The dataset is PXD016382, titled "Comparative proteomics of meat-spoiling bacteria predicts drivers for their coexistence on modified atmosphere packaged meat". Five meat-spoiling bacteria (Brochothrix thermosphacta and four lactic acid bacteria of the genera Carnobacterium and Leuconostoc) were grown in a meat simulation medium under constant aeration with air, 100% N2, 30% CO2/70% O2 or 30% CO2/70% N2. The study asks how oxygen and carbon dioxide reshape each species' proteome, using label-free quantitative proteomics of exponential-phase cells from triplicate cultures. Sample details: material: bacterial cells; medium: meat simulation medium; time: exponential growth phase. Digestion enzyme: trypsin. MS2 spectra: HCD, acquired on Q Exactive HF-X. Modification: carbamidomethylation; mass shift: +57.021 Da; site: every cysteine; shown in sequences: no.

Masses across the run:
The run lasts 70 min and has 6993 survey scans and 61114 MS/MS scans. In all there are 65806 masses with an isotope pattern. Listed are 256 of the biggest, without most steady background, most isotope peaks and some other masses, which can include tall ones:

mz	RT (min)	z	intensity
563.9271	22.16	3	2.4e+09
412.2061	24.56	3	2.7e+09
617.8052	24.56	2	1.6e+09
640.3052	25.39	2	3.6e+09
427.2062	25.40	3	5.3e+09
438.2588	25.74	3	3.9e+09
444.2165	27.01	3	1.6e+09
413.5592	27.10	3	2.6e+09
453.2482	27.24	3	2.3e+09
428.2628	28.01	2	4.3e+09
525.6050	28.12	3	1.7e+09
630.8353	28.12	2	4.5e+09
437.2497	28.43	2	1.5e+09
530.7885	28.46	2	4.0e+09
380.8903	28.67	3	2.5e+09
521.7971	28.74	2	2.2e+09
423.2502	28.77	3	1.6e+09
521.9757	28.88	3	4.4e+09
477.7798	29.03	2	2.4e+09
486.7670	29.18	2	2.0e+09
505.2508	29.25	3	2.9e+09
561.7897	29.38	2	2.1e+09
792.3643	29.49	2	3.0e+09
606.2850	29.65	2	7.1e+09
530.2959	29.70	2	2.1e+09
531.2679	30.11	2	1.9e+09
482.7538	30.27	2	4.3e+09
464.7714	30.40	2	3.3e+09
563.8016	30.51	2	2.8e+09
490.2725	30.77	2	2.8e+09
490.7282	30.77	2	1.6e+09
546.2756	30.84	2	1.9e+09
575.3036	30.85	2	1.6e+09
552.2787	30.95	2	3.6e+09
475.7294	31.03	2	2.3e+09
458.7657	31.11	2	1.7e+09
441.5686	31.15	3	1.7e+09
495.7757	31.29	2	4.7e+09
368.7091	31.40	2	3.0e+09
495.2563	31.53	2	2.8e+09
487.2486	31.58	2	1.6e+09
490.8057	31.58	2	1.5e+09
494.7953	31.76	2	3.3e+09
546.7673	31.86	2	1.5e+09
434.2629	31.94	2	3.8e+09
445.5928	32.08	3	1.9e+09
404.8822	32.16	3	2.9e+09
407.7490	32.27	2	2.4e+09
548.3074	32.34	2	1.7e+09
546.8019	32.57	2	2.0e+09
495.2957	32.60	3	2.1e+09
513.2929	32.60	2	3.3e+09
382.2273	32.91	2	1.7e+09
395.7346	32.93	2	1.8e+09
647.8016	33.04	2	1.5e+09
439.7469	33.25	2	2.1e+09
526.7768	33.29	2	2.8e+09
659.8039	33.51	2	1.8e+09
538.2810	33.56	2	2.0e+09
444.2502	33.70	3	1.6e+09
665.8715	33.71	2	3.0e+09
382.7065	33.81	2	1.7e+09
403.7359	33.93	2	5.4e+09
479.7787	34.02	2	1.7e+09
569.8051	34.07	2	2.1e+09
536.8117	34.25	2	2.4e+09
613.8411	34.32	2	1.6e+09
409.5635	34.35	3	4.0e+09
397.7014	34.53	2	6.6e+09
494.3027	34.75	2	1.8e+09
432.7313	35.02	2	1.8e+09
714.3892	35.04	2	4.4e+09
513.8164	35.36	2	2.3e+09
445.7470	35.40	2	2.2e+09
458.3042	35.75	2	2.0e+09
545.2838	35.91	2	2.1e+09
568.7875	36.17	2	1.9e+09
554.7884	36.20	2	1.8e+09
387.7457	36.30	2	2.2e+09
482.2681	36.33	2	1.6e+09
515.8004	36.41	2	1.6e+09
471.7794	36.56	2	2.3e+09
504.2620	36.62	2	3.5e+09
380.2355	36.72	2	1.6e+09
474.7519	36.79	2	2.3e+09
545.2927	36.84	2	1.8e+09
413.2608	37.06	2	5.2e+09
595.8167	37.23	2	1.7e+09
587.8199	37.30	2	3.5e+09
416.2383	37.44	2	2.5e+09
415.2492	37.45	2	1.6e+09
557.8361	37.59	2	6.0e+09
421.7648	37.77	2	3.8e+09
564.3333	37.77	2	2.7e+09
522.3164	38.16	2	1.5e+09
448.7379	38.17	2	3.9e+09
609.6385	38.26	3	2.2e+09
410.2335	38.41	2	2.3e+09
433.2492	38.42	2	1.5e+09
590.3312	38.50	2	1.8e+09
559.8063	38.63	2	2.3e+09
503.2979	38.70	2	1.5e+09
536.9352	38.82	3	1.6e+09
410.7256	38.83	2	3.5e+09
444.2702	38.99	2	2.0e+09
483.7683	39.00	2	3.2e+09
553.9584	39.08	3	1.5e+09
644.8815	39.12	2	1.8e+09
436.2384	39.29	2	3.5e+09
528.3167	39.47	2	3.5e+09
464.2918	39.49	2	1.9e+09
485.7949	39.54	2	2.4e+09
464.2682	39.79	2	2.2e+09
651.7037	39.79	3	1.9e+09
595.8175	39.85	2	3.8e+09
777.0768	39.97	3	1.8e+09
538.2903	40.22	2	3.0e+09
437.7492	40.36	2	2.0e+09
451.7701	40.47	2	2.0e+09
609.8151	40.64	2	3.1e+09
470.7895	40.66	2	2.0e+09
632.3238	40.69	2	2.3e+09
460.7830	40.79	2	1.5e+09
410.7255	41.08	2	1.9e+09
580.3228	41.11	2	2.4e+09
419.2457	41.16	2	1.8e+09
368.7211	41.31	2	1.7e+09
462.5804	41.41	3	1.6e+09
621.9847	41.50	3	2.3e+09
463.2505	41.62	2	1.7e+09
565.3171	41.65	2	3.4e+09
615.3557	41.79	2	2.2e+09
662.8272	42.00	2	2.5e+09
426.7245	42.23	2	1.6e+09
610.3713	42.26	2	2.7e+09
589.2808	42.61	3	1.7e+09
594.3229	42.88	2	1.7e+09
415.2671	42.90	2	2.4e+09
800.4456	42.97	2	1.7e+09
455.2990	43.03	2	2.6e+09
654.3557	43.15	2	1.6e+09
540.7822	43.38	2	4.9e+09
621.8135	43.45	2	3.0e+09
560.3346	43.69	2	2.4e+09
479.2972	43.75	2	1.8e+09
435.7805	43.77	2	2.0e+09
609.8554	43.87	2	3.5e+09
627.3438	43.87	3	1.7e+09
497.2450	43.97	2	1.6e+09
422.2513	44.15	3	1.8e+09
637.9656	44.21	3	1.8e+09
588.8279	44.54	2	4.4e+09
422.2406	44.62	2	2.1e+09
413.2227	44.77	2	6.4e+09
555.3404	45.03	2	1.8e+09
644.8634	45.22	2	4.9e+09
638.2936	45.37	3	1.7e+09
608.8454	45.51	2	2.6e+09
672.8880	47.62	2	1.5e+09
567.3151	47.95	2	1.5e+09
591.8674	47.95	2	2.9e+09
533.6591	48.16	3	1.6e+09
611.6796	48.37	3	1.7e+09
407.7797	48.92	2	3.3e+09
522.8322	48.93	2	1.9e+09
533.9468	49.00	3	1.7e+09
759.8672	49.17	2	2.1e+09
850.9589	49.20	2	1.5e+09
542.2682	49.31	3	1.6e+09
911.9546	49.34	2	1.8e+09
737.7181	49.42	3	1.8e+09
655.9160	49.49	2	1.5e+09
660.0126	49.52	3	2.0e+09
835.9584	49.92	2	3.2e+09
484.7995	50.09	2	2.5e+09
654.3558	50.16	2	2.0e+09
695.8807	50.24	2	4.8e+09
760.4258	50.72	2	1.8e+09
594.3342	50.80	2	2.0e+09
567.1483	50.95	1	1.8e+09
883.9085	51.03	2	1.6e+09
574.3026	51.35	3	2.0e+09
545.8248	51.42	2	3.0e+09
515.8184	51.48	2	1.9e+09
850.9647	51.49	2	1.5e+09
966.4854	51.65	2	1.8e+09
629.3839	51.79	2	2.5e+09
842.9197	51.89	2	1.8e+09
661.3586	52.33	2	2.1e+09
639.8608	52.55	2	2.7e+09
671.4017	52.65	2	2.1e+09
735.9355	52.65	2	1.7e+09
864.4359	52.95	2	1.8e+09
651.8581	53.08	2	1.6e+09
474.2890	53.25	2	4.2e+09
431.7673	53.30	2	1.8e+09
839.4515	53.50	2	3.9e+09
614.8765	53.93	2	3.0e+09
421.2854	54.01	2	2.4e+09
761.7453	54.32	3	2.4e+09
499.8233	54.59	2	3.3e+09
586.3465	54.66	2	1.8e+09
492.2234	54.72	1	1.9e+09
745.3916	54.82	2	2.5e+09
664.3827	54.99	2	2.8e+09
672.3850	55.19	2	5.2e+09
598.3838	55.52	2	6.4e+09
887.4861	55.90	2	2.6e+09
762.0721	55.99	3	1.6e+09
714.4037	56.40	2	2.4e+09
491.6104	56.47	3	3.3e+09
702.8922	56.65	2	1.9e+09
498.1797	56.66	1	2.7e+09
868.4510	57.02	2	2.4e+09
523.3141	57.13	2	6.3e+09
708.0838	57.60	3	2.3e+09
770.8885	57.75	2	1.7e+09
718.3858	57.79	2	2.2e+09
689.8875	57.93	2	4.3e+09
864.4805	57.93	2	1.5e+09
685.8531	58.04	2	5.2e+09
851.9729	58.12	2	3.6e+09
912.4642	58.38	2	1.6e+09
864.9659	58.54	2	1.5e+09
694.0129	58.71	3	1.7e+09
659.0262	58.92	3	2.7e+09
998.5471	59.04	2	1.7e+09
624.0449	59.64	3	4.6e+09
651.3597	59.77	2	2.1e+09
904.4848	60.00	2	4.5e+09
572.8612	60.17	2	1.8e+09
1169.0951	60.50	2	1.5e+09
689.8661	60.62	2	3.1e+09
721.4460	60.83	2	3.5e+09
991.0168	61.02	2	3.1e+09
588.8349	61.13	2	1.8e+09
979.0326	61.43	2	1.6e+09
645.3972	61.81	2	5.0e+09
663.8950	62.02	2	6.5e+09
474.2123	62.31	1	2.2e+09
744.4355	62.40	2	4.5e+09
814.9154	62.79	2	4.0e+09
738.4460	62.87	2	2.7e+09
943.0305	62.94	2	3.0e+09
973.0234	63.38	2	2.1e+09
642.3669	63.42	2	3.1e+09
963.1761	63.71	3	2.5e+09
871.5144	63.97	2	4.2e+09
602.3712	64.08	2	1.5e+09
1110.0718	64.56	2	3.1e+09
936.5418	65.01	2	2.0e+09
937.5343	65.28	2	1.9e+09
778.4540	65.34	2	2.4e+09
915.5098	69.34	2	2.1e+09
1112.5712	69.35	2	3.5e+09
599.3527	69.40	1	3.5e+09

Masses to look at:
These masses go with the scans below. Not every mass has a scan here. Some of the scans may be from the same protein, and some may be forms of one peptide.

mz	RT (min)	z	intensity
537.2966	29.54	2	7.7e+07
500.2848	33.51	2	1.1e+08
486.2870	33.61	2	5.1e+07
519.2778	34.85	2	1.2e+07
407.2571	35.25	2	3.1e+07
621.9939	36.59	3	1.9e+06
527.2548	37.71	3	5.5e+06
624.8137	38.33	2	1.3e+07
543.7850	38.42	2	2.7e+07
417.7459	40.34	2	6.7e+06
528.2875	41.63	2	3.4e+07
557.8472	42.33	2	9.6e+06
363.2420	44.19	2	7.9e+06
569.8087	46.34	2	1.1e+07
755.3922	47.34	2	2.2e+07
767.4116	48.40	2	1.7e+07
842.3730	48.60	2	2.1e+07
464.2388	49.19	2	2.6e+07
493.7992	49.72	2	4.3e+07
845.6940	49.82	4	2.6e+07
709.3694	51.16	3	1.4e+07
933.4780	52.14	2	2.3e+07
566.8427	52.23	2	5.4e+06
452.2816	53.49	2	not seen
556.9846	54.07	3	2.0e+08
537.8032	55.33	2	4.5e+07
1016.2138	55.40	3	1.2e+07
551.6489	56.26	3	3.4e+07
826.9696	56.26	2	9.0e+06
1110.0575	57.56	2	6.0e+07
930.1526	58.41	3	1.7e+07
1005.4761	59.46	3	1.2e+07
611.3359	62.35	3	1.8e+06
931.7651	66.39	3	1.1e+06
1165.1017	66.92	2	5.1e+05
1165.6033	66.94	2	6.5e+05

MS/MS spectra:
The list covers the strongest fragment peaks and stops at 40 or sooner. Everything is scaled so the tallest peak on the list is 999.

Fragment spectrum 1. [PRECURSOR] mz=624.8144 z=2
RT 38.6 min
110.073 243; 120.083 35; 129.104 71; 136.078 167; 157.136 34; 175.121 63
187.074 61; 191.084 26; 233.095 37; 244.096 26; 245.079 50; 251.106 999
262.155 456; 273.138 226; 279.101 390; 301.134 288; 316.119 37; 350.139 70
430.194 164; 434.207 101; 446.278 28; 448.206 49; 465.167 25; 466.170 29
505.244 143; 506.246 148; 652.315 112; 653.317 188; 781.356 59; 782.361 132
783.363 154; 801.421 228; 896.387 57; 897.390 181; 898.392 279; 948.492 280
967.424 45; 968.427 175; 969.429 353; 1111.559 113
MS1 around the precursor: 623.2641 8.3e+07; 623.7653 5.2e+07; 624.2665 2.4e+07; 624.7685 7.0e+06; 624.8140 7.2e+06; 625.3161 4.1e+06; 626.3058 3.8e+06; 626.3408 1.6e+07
Peak identities:
175.121 → y1
262.155 → y2
446.278 → y4
801.421 → y7
948.492 → y8
1111.559 → y9
301.134 → b2
448.206 → b3
430.194 → b3-H2O
273.138 → a2
110.073 → imm(H)
120.083 → imm(F)
136.078 → imm(Y)
Likeliest peptide: HYFPEEALSR
Conf.: 99%
Further peaks fit a co-eluting peptide: DYADEFAGDSR/2 at m/z 623.26, with b2 279.101, b3 350.139, y4 434.207, b4 465.167, y5 505.244, y6 652.315, y7 781.356, y8 896.387, y9 967.424

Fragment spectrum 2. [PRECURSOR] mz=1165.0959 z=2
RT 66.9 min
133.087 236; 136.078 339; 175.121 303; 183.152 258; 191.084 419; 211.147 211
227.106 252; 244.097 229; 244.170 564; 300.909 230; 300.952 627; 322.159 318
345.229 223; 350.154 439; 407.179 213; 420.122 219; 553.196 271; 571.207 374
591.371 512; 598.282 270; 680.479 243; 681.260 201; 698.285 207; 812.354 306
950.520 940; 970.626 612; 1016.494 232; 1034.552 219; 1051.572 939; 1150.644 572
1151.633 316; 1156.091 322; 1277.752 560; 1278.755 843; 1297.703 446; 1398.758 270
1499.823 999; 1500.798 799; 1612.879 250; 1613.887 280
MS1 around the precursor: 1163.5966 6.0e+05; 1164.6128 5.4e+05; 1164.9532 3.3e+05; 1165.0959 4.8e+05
Peak identities:
175.121 → y1
345.229 → y3
591.371 → y5
950.520 → y8
1051.572 → y9
1150.644 → y10
1297.703 → y11
1398.758 → y12
1499.823 → y13
1612.879 → y14
244.097 → b2
1034.552 → y9-NH3
571.207 → b5-NH3
698.285 → b6-H2O
812.354 → b7-NH3
1156.091 → precursor-NH3++
1613.887 → y14 isotope
Likeliest peptide: QDENTQITTFVTPFDFVGIR picked at isotope +1
Conf.: 99%

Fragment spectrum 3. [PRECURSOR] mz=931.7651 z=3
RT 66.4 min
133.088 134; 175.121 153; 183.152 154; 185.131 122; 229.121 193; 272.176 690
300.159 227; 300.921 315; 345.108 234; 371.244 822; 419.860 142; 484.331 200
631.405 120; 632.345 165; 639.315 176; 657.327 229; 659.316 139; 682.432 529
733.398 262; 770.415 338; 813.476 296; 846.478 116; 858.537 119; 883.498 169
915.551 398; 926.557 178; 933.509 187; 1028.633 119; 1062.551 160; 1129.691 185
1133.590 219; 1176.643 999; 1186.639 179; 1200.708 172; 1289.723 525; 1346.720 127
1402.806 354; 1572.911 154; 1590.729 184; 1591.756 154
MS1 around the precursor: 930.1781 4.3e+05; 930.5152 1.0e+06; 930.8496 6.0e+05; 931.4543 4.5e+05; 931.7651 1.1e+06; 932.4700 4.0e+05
Peak identities: none
Likeliest peptide: none found

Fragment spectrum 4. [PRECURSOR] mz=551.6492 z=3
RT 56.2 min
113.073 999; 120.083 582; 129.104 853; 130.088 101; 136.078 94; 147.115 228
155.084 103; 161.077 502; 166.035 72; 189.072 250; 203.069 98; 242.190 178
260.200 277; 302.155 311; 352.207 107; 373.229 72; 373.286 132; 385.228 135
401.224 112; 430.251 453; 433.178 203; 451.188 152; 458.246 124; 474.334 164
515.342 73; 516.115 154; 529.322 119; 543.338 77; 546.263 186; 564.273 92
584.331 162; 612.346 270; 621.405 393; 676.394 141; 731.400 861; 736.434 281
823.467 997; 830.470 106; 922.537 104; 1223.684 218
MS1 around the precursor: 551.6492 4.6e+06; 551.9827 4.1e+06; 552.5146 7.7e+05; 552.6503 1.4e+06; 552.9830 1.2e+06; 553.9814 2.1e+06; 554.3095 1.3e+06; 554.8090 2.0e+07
Peak identities:
147.115 → y1
260.200 → y2
373.286 → y3
474.334 → y4
621.405 → y5
736.434 → y6
823.467 → y7
922.537 → y8
1223.684 → y11
612.346 → y11++
676.394 → y12++
189.072 → b2
302.155 → b3
430.251 → b4
584.331 → b6
731.400 → b7
830.470 → b8
129.104 → y1-H2O
130.088 → y1-NH3
242.190 → y2-H2O
161.077 → a2
155.084 → int PG
203.069 → int SD
401.224 → int PGFV
451.188 → int SDFT
120.083 → imm(F)
Likeliest peptide: GMIKPGFVSDFTILK
Conf.: 99%

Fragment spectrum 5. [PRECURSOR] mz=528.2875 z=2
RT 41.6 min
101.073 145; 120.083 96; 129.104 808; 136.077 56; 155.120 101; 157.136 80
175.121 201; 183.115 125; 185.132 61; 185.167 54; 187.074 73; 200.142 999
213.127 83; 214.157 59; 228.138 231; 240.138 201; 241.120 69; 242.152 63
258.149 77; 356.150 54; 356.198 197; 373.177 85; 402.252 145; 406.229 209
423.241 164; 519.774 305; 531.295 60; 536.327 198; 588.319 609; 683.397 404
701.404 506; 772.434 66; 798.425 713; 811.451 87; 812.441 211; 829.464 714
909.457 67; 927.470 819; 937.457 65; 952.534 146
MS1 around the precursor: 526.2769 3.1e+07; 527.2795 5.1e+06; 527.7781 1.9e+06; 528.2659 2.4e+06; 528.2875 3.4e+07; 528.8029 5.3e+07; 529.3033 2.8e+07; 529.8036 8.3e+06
Peak identities:
175.121 → y1
423.241 → y3
536.327 → y4
683.397 → y5
798.425 → y6
927.470 → y7
258.149 → b2
373.177 → b3
909.457 → y7-H2O
240.138 → b2-H2O
241.120 → b2-NH3
356.150 → b3-NH3
519.774 → precursor-NH3++
120.083 → imm(F)
Likeliest peptide: KEDFITFR
Conf.: 99%

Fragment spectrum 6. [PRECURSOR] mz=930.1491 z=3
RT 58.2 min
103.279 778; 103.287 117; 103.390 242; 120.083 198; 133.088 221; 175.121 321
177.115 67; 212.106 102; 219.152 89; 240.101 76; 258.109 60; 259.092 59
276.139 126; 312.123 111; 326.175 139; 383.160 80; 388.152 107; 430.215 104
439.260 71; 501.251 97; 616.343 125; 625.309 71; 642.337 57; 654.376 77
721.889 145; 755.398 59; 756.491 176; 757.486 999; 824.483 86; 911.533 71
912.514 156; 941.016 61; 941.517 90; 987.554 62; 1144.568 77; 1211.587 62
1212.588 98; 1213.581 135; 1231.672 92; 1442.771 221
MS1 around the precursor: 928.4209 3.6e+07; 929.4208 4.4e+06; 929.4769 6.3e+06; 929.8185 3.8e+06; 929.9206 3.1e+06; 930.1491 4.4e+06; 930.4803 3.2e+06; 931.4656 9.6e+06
Peak identities:
175.121 → y1
654.376 → y6
824.483 → y8
987.554 → y9
1231.672 → y11
616.343 → y11++
1442.771 → y13
721.889 → y13++
941.016 → y17++
276.139 → b3
430.215 → b5-H2O
501.251 → b6-H2O
326.175 → int PVE
439.260 → int PVEI
120.083 → imm(F)
941.517 → y17++ isotope
Likeliest peptide: AGFATAGGSDAPVEIPNPFYGIHAAVTR picked at isotope +2
Conf.: 90%

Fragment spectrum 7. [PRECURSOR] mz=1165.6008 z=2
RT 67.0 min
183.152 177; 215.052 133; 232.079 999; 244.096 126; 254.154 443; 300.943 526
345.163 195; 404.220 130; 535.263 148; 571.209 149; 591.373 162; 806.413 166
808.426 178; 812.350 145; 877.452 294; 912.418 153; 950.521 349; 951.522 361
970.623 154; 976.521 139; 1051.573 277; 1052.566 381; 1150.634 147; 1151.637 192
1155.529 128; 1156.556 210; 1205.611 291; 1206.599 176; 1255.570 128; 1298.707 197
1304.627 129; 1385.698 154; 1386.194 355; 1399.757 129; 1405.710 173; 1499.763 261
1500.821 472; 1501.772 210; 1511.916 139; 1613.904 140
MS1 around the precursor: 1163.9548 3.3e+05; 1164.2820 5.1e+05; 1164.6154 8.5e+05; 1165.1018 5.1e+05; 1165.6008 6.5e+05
Peak identities:
591.373 → y5
950.521 → y8
1051.573 → y9
1150.634 → y10
244.096 → b2
571.209 → b5-NH3
812.350 → b7-NH3
912.418 → b8-H2O
951.522 → y8 isotope
1151.637 → y10 isotope
Likeliest peptide: QDENTQITTFVTPFDFVGIR picked at isotope +2
Conf.: 90%

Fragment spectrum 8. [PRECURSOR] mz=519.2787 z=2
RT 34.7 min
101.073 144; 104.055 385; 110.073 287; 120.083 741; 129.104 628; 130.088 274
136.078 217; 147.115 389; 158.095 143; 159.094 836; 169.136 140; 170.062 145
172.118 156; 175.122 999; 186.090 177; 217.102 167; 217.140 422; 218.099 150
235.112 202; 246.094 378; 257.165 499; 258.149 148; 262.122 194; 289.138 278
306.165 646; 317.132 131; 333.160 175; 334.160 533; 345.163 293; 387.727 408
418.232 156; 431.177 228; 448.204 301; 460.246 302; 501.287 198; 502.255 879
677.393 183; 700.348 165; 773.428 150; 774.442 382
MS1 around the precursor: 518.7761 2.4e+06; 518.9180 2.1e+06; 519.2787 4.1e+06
Peak identities:
147.115 → y1
677.393 → y6
774.442 → y7
387.727 → y7++
130.088 → y1-NH3
258.149 → y2-NH3
235.112 → a2
120.083 → imm(F)
Likeliest peptide: FDPSTTIQK picked at isotope +1
Conf.: 65%

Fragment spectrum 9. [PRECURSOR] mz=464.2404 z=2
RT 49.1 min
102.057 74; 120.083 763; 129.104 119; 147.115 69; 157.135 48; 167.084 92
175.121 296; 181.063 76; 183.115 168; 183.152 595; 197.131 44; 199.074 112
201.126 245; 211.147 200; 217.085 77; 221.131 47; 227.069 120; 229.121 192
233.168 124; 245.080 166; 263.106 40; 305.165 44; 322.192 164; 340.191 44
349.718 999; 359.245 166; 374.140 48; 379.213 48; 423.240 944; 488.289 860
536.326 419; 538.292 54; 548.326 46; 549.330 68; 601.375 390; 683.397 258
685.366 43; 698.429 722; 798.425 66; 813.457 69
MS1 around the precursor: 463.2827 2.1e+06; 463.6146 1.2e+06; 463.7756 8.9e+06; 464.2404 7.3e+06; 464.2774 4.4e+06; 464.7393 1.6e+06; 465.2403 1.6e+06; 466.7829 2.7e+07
Compared with scan 5, the neutral mass is about 128.09 Da lighter. Shared peaks include that scan's y1, y3, y4, y5 and y6. Shifted by that mass: that scan's b3 to 245.080 (b2 here).
Peak identities:
175.121 → y1
322.192 → y2
423.240 → y3
536.326 → y4
683.397 → y5
798.425 → y6
245.080 → b2
305.165 → y2-NH3
227.069 → b2-H2O
374.140 → b3-H2O
102.057 → a1
217.085 → a2
120.083 → imm(F)
Likeliest peptide: EDFITFR
Conf.: 99%
Further peaks fit a co-eluting peptide: LDPIEALR/2 at m/z 463.78, with b2 229.121, y3 359.245, y4 488.289, y5 601.375, y6 698.429, y7 813.457

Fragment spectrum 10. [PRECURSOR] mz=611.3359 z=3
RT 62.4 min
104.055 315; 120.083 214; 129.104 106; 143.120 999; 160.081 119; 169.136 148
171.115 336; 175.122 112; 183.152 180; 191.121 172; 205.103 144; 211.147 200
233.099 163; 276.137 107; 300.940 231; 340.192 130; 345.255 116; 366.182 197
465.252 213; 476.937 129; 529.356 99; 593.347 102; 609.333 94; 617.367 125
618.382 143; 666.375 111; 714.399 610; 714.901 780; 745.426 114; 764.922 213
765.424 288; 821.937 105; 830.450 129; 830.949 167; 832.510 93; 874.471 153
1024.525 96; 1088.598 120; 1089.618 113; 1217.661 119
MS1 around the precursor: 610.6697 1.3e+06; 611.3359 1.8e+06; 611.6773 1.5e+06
Peak identities:
175.122 → y1
745.426 → y6
874.471 → y7
1088.598 → y9
1217.661 → y10
609.333 → y10++
714.399 → y12++
764.922 → y13++
830.450 → y14++
171.115 → b2
821.937 → y14-NH3++
143.120 → a2
183.152 → int PL-CO
205.103 → int MT-CO
211.147 → int PL
233.099 → int MT
340.192 → int PLE
104.055 → imm(M)
714.901 → y12++ isotope
765.424 → y13++ isotope
830.949 → y14++ isotope
Likeliest peptide: GIMTPLETIEKEIAER picked at isotope +2
Conf.: 99%

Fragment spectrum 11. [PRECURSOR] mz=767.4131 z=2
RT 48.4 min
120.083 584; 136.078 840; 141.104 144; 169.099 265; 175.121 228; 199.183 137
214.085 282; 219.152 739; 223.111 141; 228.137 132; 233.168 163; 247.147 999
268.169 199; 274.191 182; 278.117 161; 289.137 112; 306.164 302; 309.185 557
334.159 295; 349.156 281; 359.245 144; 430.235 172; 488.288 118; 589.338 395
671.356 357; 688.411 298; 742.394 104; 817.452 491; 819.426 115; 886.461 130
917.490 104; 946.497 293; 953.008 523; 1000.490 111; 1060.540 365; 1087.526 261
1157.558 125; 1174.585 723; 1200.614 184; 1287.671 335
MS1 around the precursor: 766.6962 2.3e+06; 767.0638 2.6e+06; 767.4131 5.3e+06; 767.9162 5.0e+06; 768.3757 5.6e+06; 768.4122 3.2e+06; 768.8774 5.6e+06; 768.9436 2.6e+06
Peak identities:
175.121 → y1
359.245 → y3
488.288 → y4
589.338 → y5
688.411 → y6
817.452 → y7
946.497 → y8
1060.540 → y9
1174.585 → y10
1287.671 → y11
247.147 → b2
1157.558 → b10-H2O
219.152 → a2
228.137 → int IN
120.083 → imm(F)
Likeliest peptide: VFINNEEVTEAIR
Conf.: 99%
Further peaks fit a co-eluting peptide: WFLSNGSAPGQDVR/2 at m/z 767.39, with y2 274.191, b2 334.159, y6 671.356, y7 742.394, y10 1000.490, y11 1087.526, y12 1200.614

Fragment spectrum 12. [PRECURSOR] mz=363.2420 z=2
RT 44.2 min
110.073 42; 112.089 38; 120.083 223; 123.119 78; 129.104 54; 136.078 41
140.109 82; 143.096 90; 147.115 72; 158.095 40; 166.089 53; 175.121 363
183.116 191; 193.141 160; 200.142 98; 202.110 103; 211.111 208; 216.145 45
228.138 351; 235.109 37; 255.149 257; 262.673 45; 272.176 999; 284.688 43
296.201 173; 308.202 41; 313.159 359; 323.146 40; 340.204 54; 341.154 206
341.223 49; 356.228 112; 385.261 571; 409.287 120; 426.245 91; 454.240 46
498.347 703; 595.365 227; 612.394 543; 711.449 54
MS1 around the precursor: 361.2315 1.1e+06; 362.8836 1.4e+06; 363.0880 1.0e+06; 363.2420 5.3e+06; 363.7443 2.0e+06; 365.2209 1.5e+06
Peak identities:
175.121 → y1
272.176 → y2
385.261 → y3
612.394 → y6
341.223 → b4
158.095 → y1-NH3
255.149 → y2-NH3
595.365 → y6-NH3
228.138 → int GIG
112.089 → imm(R-NH3)
Likeliest peptide: LGIGLPR
Conf.: 50%
Other possibilities: LGGILPR (confidence 20%)

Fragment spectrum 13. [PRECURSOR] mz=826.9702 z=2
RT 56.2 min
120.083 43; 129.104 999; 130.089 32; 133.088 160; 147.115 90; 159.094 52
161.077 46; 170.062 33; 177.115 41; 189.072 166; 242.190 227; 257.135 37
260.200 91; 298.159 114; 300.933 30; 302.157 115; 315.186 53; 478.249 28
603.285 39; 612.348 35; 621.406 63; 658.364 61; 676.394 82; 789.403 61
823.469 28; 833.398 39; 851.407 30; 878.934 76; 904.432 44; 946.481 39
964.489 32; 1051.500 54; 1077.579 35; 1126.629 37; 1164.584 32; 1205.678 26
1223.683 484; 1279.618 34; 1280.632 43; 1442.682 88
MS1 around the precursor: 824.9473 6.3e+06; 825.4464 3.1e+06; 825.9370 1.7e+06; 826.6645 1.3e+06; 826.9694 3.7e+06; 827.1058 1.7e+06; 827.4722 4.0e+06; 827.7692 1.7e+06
The same neutral mass as scan 4, in a different charge state and at about the same time. Shared peaks include that scan's b3, y1, y2, y5, y7, y11, y11++ and y12++.
Peak identities:
147.115 → y1
260.200 → y2
621.406 → y5
823.469 → y7
1126.629 → y10
1223.683 → y11
612.348 → y11++
676.394 → y12++
189.072 → b2
302.157 → b3
129.104 → y1-H2O
130.089 → y1-NH3
242.190 → y2-H2O
1205.678 → y11-H2O
161.077 → a2
603.285 → int PGFVSD
120.083 → imm(F)
Likeliest peptide: GMIKPGFVSDFTILK
Conf.: 99%

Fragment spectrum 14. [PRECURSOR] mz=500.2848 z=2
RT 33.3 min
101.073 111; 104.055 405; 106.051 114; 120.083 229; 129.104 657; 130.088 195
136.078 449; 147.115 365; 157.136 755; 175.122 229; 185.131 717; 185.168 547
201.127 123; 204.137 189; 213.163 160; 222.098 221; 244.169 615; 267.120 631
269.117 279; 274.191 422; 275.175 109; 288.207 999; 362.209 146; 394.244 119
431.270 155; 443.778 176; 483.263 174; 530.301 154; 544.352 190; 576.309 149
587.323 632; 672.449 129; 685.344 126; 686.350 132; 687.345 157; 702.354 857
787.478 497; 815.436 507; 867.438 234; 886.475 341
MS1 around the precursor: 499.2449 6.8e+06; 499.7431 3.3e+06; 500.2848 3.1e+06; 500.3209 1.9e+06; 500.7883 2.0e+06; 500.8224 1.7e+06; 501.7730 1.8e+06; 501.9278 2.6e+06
Peak identities:
147.115 → y1
204.137 → y2
275.175 → y3
362.209 → y4
530.301 → y6
587.323 → y7
702.354 → y8
815.436 → y9
886.475 → y10
185.131 → b2
129.104 → y1-H2O
130.088 → y1-NH3
157.136 → a2
Likeliest peptide: IAIDGPASAGK
Conf.: 99%
Further peaks fit a co-eluting peptide: IVDKIGNLK/2 at m/z 500.32, with b2 213.163, y4 431.270, y5 544.352, y6 672.449, y7 787.478

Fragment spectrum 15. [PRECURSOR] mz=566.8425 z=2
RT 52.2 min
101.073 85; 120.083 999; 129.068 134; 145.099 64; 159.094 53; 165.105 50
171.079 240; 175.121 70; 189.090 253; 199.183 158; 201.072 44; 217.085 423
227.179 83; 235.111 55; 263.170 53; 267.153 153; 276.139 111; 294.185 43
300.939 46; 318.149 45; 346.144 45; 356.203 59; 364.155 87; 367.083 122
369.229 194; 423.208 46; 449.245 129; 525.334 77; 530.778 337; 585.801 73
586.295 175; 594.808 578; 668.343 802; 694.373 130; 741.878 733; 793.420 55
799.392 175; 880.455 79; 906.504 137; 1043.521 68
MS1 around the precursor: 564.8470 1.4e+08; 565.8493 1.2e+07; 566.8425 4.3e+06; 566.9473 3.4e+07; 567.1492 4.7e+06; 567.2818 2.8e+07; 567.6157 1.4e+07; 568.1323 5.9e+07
Peak identities:
793.420 → y6
906.504 → y7
227.179 → b2
199.183 → a2
120.083 → imm(F)
Likeliest peptide: ILLEEQFIK
Conf.: 90%

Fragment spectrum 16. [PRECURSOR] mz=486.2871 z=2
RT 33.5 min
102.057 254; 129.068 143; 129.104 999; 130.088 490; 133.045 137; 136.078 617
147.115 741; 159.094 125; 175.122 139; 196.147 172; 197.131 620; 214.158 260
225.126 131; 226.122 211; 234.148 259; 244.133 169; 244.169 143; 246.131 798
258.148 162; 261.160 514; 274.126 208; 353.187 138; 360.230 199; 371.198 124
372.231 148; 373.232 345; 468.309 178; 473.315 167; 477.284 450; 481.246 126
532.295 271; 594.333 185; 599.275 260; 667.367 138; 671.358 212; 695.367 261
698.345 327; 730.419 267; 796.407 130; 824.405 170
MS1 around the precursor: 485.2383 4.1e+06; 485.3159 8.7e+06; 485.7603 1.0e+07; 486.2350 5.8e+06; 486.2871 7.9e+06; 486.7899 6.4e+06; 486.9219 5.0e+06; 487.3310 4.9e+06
Peak identities:
147.115 → y1
261.160 → y2
360.230 → y3
473.315 → y4
730.419 → y6
371.198 → b3
129.104 → y1-H2O
130.088 → y1-NH3
244.133 → y2-NH3
225.126 → b2-NH3
353.187 → b3-H2O
481.246 → b4-H2O
594.333 → b5-H2O
214.158 → a2
477.284 → precursor-H2O++
102.057 → imm(E)
Likeliest peptide: QIEQLVNK
Conf.: 70%
Other possibilities: QLEQLVNK (confidence 25%)

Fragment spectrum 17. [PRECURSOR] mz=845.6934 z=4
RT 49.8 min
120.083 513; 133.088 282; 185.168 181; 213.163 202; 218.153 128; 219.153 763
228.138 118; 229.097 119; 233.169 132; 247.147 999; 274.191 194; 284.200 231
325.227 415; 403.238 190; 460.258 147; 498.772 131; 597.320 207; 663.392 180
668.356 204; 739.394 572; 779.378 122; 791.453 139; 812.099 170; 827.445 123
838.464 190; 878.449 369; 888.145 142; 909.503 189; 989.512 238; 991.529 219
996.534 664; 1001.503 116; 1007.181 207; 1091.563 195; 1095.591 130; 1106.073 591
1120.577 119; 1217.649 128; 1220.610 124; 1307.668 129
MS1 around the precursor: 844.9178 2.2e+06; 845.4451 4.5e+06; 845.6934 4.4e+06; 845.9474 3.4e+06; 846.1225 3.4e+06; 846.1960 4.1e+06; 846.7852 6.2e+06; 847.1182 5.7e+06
Peak identities:
274.191 → y2
403.238 → y3
460.258 → y4
597.320 → y5
668.356 → y6
739.394 → y7
838.464 → y8
909.503 → y9
996.534 → y10
498.772 → y10++
1217.649 → y23++
812.099 → y23+++
1007.181 → y28+++
247.147 → b2
219.153 → a2
228.138 → int IN
229.097 → int NN
120.083 → imm(F)
Likeliest peptide: VFINNEEVTEAIRQPDVTNNVSAVAAHGEVR picked at isotope +1
Conf.: 75%
Other possibilities: VFIN[+0.9840]NEEVTEAIRQPDVTNNVSAVAAHGEVR (confidence 5%); VFINN[+0.9840]EEVTEAIRQPDVTNNVSAVAAHGEVR (confidence 5%)

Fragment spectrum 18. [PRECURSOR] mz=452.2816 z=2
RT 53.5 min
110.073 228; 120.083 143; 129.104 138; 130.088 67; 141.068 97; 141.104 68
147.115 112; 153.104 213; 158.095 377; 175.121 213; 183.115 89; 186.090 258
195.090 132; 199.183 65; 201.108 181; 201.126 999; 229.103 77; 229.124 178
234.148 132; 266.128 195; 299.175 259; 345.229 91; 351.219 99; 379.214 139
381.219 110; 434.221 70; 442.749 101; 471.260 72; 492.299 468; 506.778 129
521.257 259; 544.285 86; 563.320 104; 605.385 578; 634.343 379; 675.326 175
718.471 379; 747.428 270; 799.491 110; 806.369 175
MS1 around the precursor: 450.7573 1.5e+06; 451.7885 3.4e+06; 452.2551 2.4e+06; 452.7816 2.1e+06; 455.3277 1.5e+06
Peak identities:
175.121 → y1
345.229 → y3
492.299 → y4
605.385 → y5
718.471 → y6
186.090 → b2
299.175 → b3
158.095 → a2
120.083 → imm(F)
Likeliest peptide: NALLFLGR
Conf.: 99%

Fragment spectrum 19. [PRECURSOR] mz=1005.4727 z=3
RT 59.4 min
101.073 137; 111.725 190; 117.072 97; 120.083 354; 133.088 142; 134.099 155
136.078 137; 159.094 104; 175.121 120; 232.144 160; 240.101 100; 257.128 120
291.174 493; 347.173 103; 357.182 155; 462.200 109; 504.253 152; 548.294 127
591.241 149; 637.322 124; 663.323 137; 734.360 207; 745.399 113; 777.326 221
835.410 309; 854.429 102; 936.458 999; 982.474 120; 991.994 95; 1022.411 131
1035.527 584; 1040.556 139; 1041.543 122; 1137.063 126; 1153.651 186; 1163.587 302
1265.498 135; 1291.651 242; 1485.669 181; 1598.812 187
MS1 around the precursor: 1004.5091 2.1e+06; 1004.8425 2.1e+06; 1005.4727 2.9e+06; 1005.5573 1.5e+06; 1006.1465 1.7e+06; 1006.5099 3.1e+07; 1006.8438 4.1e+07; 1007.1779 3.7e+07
Peak identities:
175.121 → y1
232.144 → y2
347.173 → y3
462.200 → y4
591.241 → y5
777.326 → y6
1022.411 → y8
1265.498 → y10
1040.556 → b9
1153.651 → b10
120.083 → imm(F)
136.078 → imm(Y)
159.094 → imm(W)
Likeliest peptide: VATLKPDEWLFVEGYNENMWEDDGR picked at isotope +1
Conf.: 90%

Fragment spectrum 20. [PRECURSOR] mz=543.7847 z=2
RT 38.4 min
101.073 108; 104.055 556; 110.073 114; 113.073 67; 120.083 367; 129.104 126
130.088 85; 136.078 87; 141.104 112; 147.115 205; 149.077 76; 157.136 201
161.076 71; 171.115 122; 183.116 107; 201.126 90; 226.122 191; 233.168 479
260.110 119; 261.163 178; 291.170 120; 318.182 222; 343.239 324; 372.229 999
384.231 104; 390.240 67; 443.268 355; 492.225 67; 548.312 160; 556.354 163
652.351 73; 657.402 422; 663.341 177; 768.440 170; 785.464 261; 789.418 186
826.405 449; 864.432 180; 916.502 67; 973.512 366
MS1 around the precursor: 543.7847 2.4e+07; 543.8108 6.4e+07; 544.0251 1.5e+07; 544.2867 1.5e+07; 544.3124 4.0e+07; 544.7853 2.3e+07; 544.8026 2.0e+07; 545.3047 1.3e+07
Peak identities:
147.115 → y1
291.170 → y3
390.240 → y4
548.312 → y6
663.341 → y7
826.405 → y8
261.163 → b2
129.104 → y1-H2O
130.088 → y1-NH3
372.229 → y4-H2O
233.168 → a2
183.116 → int TV-H2O
201.126 → int TV
120.083 → imm(F)
136.078 → imm(Y)
Likeliest peptide: IFYDGTVGSK
Conf.: 99%

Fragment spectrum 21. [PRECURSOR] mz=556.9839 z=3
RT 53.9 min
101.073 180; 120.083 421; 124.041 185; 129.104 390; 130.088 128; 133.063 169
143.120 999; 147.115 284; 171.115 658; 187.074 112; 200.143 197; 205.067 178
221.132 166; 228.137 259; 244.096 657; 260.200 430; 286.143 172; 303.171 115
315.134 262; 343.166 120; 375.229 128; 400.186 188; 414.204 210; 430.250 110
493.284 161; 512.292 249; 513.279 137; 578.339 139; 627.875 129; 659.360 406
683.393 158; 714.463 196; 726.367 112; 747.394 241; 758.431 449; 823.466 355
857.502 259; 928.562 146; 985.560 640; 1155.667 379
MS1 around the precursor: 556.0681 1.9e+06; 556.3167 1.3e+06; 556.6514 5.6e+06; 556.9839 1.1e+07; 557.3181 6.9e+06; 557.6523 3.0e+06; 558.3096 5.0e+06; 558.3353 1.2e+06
Against scan 13, this peptide measures about 16.00 Da heavier. Recurring here: scan 13's y1, y2 and y7.
Peak identities:
147.115 → y1
260.200 → y2
823.466 → y7
205.067 → b2
747.394 → b7
129.104 → y1-H2O
130.088 → y1-NH3
683.393 → b7-CH4SO
120.083 → imm(F)
Likeliest peptide: GM[+15.9949]IKPGFVSDFTILK
Conf.: 90%
Further peaks fit a co-eluting peptide: VADQVGIGAVVFHDLK/3 at m/z 556.64, with b2 171.115, b3 286.143, y3 375.229, b4 414.204, y4 512.292, y5 659.360, y6 758.431, y7 857.502, y9 985.560, y11 1155.667

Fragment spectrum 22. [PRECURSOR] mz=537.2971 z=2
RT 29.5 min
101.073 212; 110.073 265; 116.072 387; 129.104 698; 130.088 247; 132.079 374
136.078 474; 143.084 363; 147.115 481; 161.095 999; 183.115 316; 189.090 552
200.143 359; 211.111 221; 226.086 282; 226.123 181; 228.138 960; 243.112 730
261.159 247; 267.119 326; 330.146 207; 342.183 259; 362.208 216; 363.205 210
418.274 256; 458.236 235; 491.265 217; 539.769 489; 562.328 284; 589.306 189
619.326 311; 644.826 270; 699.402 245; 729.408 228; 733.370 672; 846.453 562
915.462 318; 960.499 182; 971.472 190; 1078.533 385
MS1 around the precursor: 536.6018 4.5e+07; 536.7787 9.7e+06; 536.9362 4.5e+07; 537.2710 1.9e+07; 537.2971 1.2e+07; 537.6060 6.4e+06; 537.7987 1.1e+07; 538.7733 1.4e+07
Peak identities:
363.205 → y3
491.265 → y4
619.326 → y5
733.370 → y6
846.453 → y7
960.499 → y8
228.138 → b2
211.111 → b2-NH3
200.143 → a2
342.183 → int NLN
101.073 → imm(Q)
Likeliest peptide: LNLNQQTSR
Conf.: 99%
Further peaks fit a co-eluting peptide: TSNQVYTDHSLTNK/3 at m/z 536.60, with y1 147.115, b2 189.090, y2 261.159, y3 362.208, y5 562.328, y8 915.462, y9 1078.533

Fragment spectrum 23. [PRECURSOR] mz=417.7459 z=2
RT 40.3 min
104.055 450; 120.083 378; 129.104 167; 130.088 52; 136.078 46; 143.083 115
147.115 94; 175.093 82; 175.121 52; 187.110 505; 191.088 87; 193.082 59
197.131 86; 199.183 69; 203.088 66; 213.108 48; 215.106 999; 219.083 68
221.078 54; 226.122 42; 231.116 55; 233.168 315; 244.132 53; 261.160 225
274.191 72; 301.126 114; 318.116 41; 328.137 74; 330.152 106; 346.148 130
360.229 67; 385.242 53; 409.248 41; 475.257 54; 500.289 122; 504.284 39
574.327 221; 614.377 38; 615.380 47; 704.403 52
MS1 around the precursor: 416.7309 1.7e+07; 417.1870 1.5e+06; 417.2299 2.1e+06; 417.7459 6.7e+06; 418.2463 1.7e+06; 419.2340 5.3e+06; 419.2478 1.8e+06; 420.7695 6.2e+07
Peak identities:
147.115 → y1
261.160 → b2
360.229 → b3
475.257 → b4
574.327 → b5
129.104 → y1-H2O
130.088 → y1-NH3
244.132 → y2-NH3
233.168 → a2
120.083 → imm(F)
Likeliest peptide: FIVDVNK
Conf.: 99%

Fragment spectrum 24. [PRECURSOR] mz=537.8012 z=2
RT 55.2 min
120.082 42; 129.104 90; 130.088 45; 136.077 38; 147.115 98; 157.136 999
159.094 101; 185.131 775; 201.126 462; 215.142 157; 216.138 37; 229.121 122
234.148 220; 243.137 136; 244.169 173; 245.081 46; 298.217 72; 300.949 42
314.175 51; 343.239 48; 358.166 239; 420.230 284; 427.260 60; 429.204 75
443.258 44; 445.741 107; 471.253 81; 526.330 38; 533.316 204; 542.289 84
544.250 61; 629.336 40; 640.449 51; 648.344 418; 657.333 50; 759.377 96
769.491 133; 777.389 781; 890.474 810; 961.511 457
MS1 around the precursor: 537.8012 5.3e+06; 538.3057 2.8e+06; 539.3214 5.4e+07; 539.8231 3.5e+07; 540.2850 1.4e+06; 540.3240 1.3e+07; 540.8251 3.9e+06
Peak identities:
147.115 → y1
234.148 → y2
420.230 → y3
533.316 → y4
648.344 → y5
777.389 → y6
890.474 → y7
445.741 → y7++
961.511 → y8
185.131 → b2
298.217 → b3
427.260 → b4
542.289 → b5
129.104 → y1-H2O
130.088 → y1-NH3
216.138 → y2-H2O
759.377 → y6-H2O
157.136 → a2
201.126 → int DL-CO
215.142 → int IE-CO
229.121 → int DL
243.137 → int IE
245.081 → int ED
314.175 → int AIE
358.166 → int IED
429.204 → int AIED
471.253 → int IEDL
544.250 → int EDLW
159.094 → imm(W)
Likeliest peptide: IAIEDLWSK
Conf.: 50%
Other possibilities: LAIEDLWSK (confidence 50%)

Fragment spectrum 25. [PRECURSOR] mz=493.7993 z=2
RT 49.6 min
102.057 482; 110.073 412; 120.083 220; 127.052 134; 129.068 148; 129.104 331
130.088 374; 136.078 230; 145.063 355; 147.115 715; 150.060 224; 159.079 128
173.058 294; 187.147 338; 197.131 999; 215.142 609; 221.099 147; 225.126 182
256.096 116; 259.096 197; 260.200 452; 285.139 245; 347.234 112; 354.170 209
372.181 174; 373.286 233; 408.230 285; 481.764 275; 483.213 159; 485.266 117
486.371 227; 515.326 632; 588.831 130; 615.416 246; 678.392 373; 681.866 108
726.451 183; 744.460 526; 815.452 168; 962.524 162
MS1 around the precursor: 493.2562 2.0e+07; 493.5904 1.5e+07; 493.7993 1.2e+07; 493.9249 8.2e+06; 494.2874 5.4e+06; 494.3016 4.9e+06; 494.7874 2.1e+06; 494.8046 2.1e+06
Peak identities:
147.115 → y1
260.200 → y2
373.286 → y3
486.371 → y4
615.416 → y5
744.460 → y6
372.181 → b3
129.104 → y1-H2O
130.088 → y1-NH3
726.451 → y6-H2O
225.126 → b2-H2O
354.170 → b3-H2O
483.213 → b4-H2O
102.057 → a1
215.142 → a2
259.096 → int EE
485.266 → int IEEL
Likeliest peptide: EIEELLIK
Conf.: 99%

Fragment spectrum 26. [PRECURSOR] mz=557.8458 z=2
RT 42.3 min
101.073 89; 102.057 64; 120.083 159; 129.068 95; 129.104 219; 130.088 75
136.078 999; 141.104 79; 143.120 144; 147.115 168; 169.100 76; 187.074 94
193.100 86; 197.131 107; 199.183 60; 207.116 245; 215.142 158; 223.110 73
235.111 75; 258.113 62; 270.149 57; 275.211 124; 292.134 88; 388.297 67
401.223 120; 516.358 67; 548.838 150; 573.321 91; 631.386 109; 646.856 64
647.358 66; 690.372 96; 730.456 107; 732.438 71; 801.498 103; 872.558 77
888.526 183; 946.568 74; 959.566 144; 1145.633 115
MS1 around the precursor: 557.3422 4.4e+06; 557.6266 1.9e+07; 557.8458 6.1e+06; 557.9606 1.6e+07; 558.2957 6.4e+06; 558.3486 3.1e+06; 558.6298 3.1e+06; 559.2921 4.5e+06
Against scan 25, this peptide measures about 128.09 Da heavier. The peaks in common include that scan's y1. Shifted by that mass: that scan's y2 to 388.297 (y3 here), y6 to 872.558 (y7 here).
Peak identities:
147.115 → y1
275.211 → y2
388.297 → y3
872.558 → y7
130.088 → y1-NH3
102.057 → a1
215.142 → a2
548.838 → precursor-H2O++
Likeliest peptide: EIEELLIKK
Conf.: 99%

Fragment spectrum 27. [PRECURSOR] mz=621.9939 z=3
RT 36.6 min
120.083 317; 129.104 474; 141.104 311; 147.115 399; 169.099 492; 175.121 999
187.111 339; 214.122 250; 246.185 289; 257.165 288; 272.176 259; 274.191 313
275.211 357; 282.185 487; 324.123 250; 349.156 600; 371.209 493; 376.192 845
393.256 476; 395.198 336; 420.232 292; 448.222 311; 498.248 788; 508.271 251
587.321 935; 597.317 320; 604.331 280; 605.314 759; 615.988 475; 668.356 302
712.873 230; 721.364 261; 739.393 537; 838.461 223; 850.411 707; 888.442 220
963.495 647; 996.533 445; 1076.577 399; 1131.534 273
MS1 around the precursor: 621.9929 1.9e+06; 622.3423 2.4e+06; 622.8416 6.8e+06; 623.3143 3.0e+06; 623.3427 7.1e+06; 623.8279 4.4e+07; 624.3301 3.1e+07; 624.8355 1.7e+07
Peak identities:
175.121 → y1
274.191 → y2
597.317 → y5
668.356 → y6
739.393 → y7
838.461 → y8
996.533 → y10
712.873 → y14++
257.165 → y2-NH3
324.123 → b3-NH3
850.411 → b8-H2O
615.988 → precursor-H2O+++
Likeliest peptide: QPDVTNNVSAVAAHGEVR
Conf.: 99%
Further peaks fit a co-eluting peptide: APLIEMEADKK/2 at m/z 622.84, with y1 147.115, b2 169.099, y2 275.211, b3 282.185, y6 721.364, y8 963.495, y9 1076.577

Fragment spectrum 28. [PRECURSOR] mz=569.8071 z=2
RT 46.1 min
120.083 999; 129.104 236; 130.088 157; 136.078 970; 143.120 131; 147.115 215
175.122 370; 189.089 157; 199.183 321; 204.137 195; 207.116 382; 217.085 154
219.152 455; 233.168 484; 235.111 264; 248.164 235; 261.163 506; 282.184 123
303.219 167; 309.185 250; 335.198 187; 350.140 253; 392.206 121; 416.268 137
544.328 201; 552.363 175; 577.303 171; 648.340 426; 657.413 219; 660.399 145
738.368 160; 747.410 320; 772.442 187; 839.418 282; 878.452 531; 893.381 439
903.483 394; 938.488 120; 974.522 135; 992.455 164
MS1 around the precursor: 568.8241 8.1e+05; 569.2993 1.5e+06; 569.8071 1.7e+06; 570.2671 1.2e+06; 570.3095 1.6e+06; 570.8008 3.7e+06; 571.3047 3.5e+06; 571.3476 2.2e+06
Peak identities:
175.122 → y1
577.303 → y5
648.340 → y6
747.410 → y7
878.452 → y8
261.163 → b2
392.206 → b3
233.168 → a2
120.083 → imm(F)
Likeliest peptide: IFMVASVSER
Conf.: 99%

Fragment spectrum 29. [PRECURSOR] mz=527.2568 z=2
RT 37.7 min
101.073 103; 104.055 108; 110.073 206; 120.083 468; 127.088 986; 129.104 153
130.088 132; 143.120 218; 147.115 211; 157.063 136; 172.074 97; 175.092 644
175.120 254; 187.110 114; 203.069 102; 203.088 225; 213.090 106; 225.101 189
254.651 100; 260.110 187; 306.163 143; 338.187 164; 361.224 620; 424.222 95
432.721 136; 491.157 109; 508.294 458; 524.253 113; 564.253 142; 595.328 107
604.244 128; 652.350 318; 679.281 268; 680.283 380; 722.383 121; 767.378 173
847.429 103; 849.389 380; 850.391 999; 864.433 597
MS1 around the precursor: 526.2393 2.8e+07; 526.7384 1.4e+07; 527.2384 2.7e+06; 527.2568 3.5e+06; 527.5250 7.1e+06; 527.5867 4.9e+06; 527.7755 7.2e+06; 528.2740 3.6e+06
Peak identities:
147.115 → y1
722.383 → y6
203.069 → b2
130.088 → y1-NH3
120.083 → imm(F)
Likeliest peptide: SDQFDEALK picked at isotope +1
Conf.: 50%

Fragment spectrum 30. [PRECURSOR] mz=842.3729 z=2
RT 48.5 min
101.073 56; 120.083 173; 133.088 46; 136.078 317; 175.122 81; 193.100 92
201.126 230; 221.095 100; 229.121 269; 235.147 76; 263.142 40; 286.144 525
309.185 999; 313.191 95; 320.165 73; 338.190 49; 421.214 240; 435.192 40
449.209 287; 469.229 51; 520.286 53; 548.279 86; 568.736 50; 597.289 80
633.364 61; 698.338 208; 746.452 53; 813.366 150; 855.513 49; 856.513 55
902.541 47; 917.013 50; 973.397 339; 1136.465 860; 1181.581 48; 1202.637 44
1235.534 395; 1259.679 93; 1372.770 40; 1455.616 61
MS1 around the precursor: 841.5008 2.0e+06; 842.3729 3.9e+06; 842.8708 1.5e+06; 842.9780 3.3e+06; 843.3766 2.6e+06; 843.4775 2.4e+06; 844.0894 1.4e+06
Peak identities:
175.122 → y1
338.190 → y2
469.229 → y3
597.289 → y5
698.338 → y6
813.366 → y7
973.397 → y8
1136.465 → y9
568.736 → y9++
1235.534 → y10
1455.616 → y12
229.121 → b2
286.144 → b3
449.209 → b4
548.279 → b5
201.126 → a2
421.214 → a4
520.286 → a5
193.100 → int GY-CO
221.095 → int GY
235.147 → int YV-CO
263.142 → int YV
320.165 → int GYV
136.078 → imm(Y)
Likeliest peptide: DLGYVYCDTGAMYR
Conf.: 99%
Further peaks fit a co-eluting peptide: LAQLGNDAGVIGASSLAK/2 at m/z 842.98, with b3 313.191, y7 633.364, y8 746.452, y10 902.541, y14 1259.679, y15 1372.770

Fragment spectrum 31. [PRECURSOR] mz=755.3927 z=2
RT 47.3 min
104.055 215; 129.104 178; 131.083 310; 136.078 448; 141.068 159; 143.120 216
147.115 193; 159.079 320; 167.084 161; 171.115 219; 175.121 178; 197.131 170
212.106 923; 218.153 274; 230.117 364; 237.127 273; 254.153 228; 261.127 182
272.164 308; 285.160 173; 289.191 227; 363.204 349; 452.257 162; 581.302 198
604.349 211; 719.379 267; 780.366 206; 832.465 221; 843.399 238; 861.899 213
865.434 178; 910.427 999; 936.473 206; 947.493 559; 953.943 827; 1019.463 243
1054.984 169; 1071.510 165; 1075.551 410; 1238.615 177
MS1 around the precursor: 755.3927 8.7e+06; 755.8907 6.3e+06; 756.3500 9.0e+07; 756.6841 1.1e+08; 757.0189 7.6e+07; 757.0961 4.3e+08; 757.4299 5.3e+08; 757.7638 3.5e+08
Peak identities:
175.121 → y1
363.204 → y3
604.349 → y5
719.379 → y6
832.465 → y7
947.493 → y8
1075.551 → y9
1238.615 → y10
171.115 → b2
272.164 → b3
254.153 → b3-H2O
143.120 → a2
136.078 → imm(Y)
Likeliest peptide: GLTYQDLDQISTR
Conf.: 99%

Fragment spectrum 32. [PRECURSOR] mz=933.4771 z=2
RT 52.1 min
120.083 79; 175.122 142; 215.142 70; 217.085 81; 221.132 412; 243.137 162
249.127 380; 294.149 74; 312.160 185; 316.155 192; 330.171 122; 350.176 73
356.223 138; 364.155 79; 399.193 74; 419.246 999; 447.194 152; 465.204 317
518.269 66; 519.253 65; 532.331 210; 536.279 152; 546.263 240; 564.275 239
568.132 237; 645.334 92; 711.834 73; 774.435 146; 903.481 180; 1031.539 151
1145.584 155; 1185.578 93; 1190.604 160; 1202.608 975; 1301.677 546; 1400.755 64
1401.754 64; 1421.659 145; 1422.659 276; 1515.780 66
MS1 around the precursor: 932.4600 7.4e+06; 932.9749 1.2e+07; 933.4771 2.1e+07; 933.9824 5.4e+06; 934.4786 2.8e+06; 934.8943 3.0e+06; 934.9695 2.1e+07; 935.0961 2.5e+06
Peak identities:
175.122 → y1
419.246 → y3
532.331 → y4
774.435 → y6
903.481 → y7
1031.539 → y8
1145.584 → y9
1202.608 → y10
1301.677 → y11
1400.755 → y12
1515.780 → y13
249.127 → b2
350.176 → b3
465.204 → b4
564.275 → b5
1185.578 → y10-NH3
447.194 → b4-H2O
546.263 → b5-H2O
645.334 → b6-H2O
221.132 → a2
536.279 → a5
217.085 → int TD
316.155 → int TDV
364.155 → int FTD
120.083 → imm(F)
1401.754 → y12 isotope
Likeliest peptide: TFTDVVGNQENQLPFR picked at isotope +1
Conf.: 99%

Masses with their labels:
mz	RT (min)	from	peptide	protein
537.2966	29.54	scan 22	LNLNQQTSR	Amidohydrolase (A0A7Z8CWE7)
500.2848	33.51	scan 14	IAIDGPASAGK	cmk
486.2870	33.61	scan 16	QIEQLVNK (I or L uncertain)	Uncharacterized protein (A0A5F0MED6)
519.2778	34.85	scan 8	FDPSTTIQK picked at isotope +1 (uncertain)	cmk, if the peptide is right
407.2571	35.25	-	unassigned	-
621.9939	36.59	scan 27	QPDVTNNVSAVAAHGEVR	cmk
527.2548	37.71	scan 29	SDQFDEALK picked at isotope +1 (uncertain)	TPM domain-containing protein (A0A7Z8G4M0), if the peptide is right
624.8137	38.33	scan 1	HYFPEEALSR	Amidohydrolase (A0A7Z8CWE7)
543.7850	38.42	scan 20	IFYDGTVGSK	Amidohydrolase (A0A7Z8CWE7)
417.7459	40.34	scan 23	FIVDVNK	TPM domain-containing protein (A0A7Z8G4M0)
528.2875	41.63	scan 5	KEDFITFR	Uncharacterized protein (A0A5F0MED6)
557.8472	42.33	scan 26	EIEELLIKK	Uncharacterized protein (A0A5F0MED6)
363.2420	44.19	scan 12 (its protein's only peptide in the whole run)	LGIGLPR (only a guess)	NlpC/P60 family protein (A0AAW9K0P7), if the peptide is right (rests on one peptide)
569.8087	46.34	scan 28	IFMVASVSER	cmk
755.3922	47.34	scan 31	GLTYQDLDQISTR	Amidohydrolase (A0A7Z8CWE7)
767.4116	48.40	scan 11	VFINNEEVTEAIR	cmk
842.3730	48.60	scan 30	DLGYVYCDTGAMYR	cmk
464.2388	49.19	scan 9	EDFITFR	Uncharacterized protein (A0A5F0MED6)
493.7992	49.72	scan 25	EIEELLIK	Uncharacterized protein (A0A5F0MED6)
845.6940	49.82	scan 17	VFINNEEVTEAIRQPDVTNNVSAVAAHGEVR picked at isotope +1 (uncertain)	cmk
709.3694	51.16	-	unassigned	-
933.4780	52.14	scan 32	TFTDVVGNQENQLPFR picked at isotope +1	Amidohydrolase (A0A7Z8CWE7)
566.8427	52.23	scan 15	ILLEEQFIK	Cyclic nucleotide-binding domain-containing protein (A0A7Z8G4M3)
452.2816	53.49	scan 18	NALLFLGR	Cyclic nucleotide-binding domain-containing protein (A0A7Z8G4M3)
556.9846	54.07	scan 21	GM[+15.9949]IKPGFVSDFTILK	Amidohydrolase (A0A7Z8CWE7)
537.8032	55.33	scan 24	IAIEDLWSK (I or L uncertain)	Amidohydrolase (A0A7Z8CWE7)
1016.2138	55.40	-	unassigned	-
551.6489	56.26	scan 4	GMIKPGFVSDFTILK	Amidohydrolase (A0A7Z8CWE7)
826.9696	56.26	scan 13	GMIKPGFVSDFTILK	Amidohydrolase (A0A7Z8CWE7)
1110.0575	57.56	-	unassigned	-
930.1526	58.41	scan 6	AGFATAGGSDAPVEIPNPFYGIHAAVTR picked at isotope +2	Amidohydrolase (A0A7Z8CWE7)
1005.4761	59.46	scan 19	VATLKPDEWLFVEGYNENMWEDDGR picked at isotope +1	Amidohydrolase (A0A7Z8CWE7)
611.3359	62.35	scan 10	GIMTPLETIEKEIAER picked at isotope +2	cmk
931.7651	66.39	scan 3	unassigned	-
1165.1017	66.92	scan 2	QDENTQITTFVTPFDFVGIR picked at isotope +1	Cyclic nucleotide-binding domain-containing protein (A0A7Z8G4M3)
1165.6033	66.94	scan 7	QDENTQITTFVTPFDFVGIR picked at isotope +2	Cyclic nucleotide-binding domain-containing protein (A0A7Z8G4M3)

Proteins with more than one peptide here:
- Scans 1, 4, 6, 13, 19, 20, 21, 22, 24, 31 and 32: 9 peptides of Amidohydrolase (CKN69_11910, A0A7Z8CWE7). These scans cover residues 78-86, 97-134, 209-217, 239-254, 288-297, 422-449, 459-468 and 490-504 of its 534 residues.
- Scans 2, 7, 15 and 18: 3 peptides of Cyclic nucleotide-binding domain-containing protein (CKN69_05580, A0A7Z8G4M3). These scans cover residues 64-83, 157-164 and 202-210 of its 222 residues.
- Scans 5, 9, 16, 25 and 26: 5 peptides of Uncharacterized protein (CKN69_08030, A0A5F0MED6). These scans cover residues 9-32 of its 60 residues.
- Scans 10, 11, 14, 17, 27, 28 and 30: 7 peptides of Cytidylate kinase (cmk, A0A7Z8CXC5). These scans cover residues 8-18, 28-41, 80-110, 145-154 and 166-181 of its 224 residues. Scan 8 may belong here too.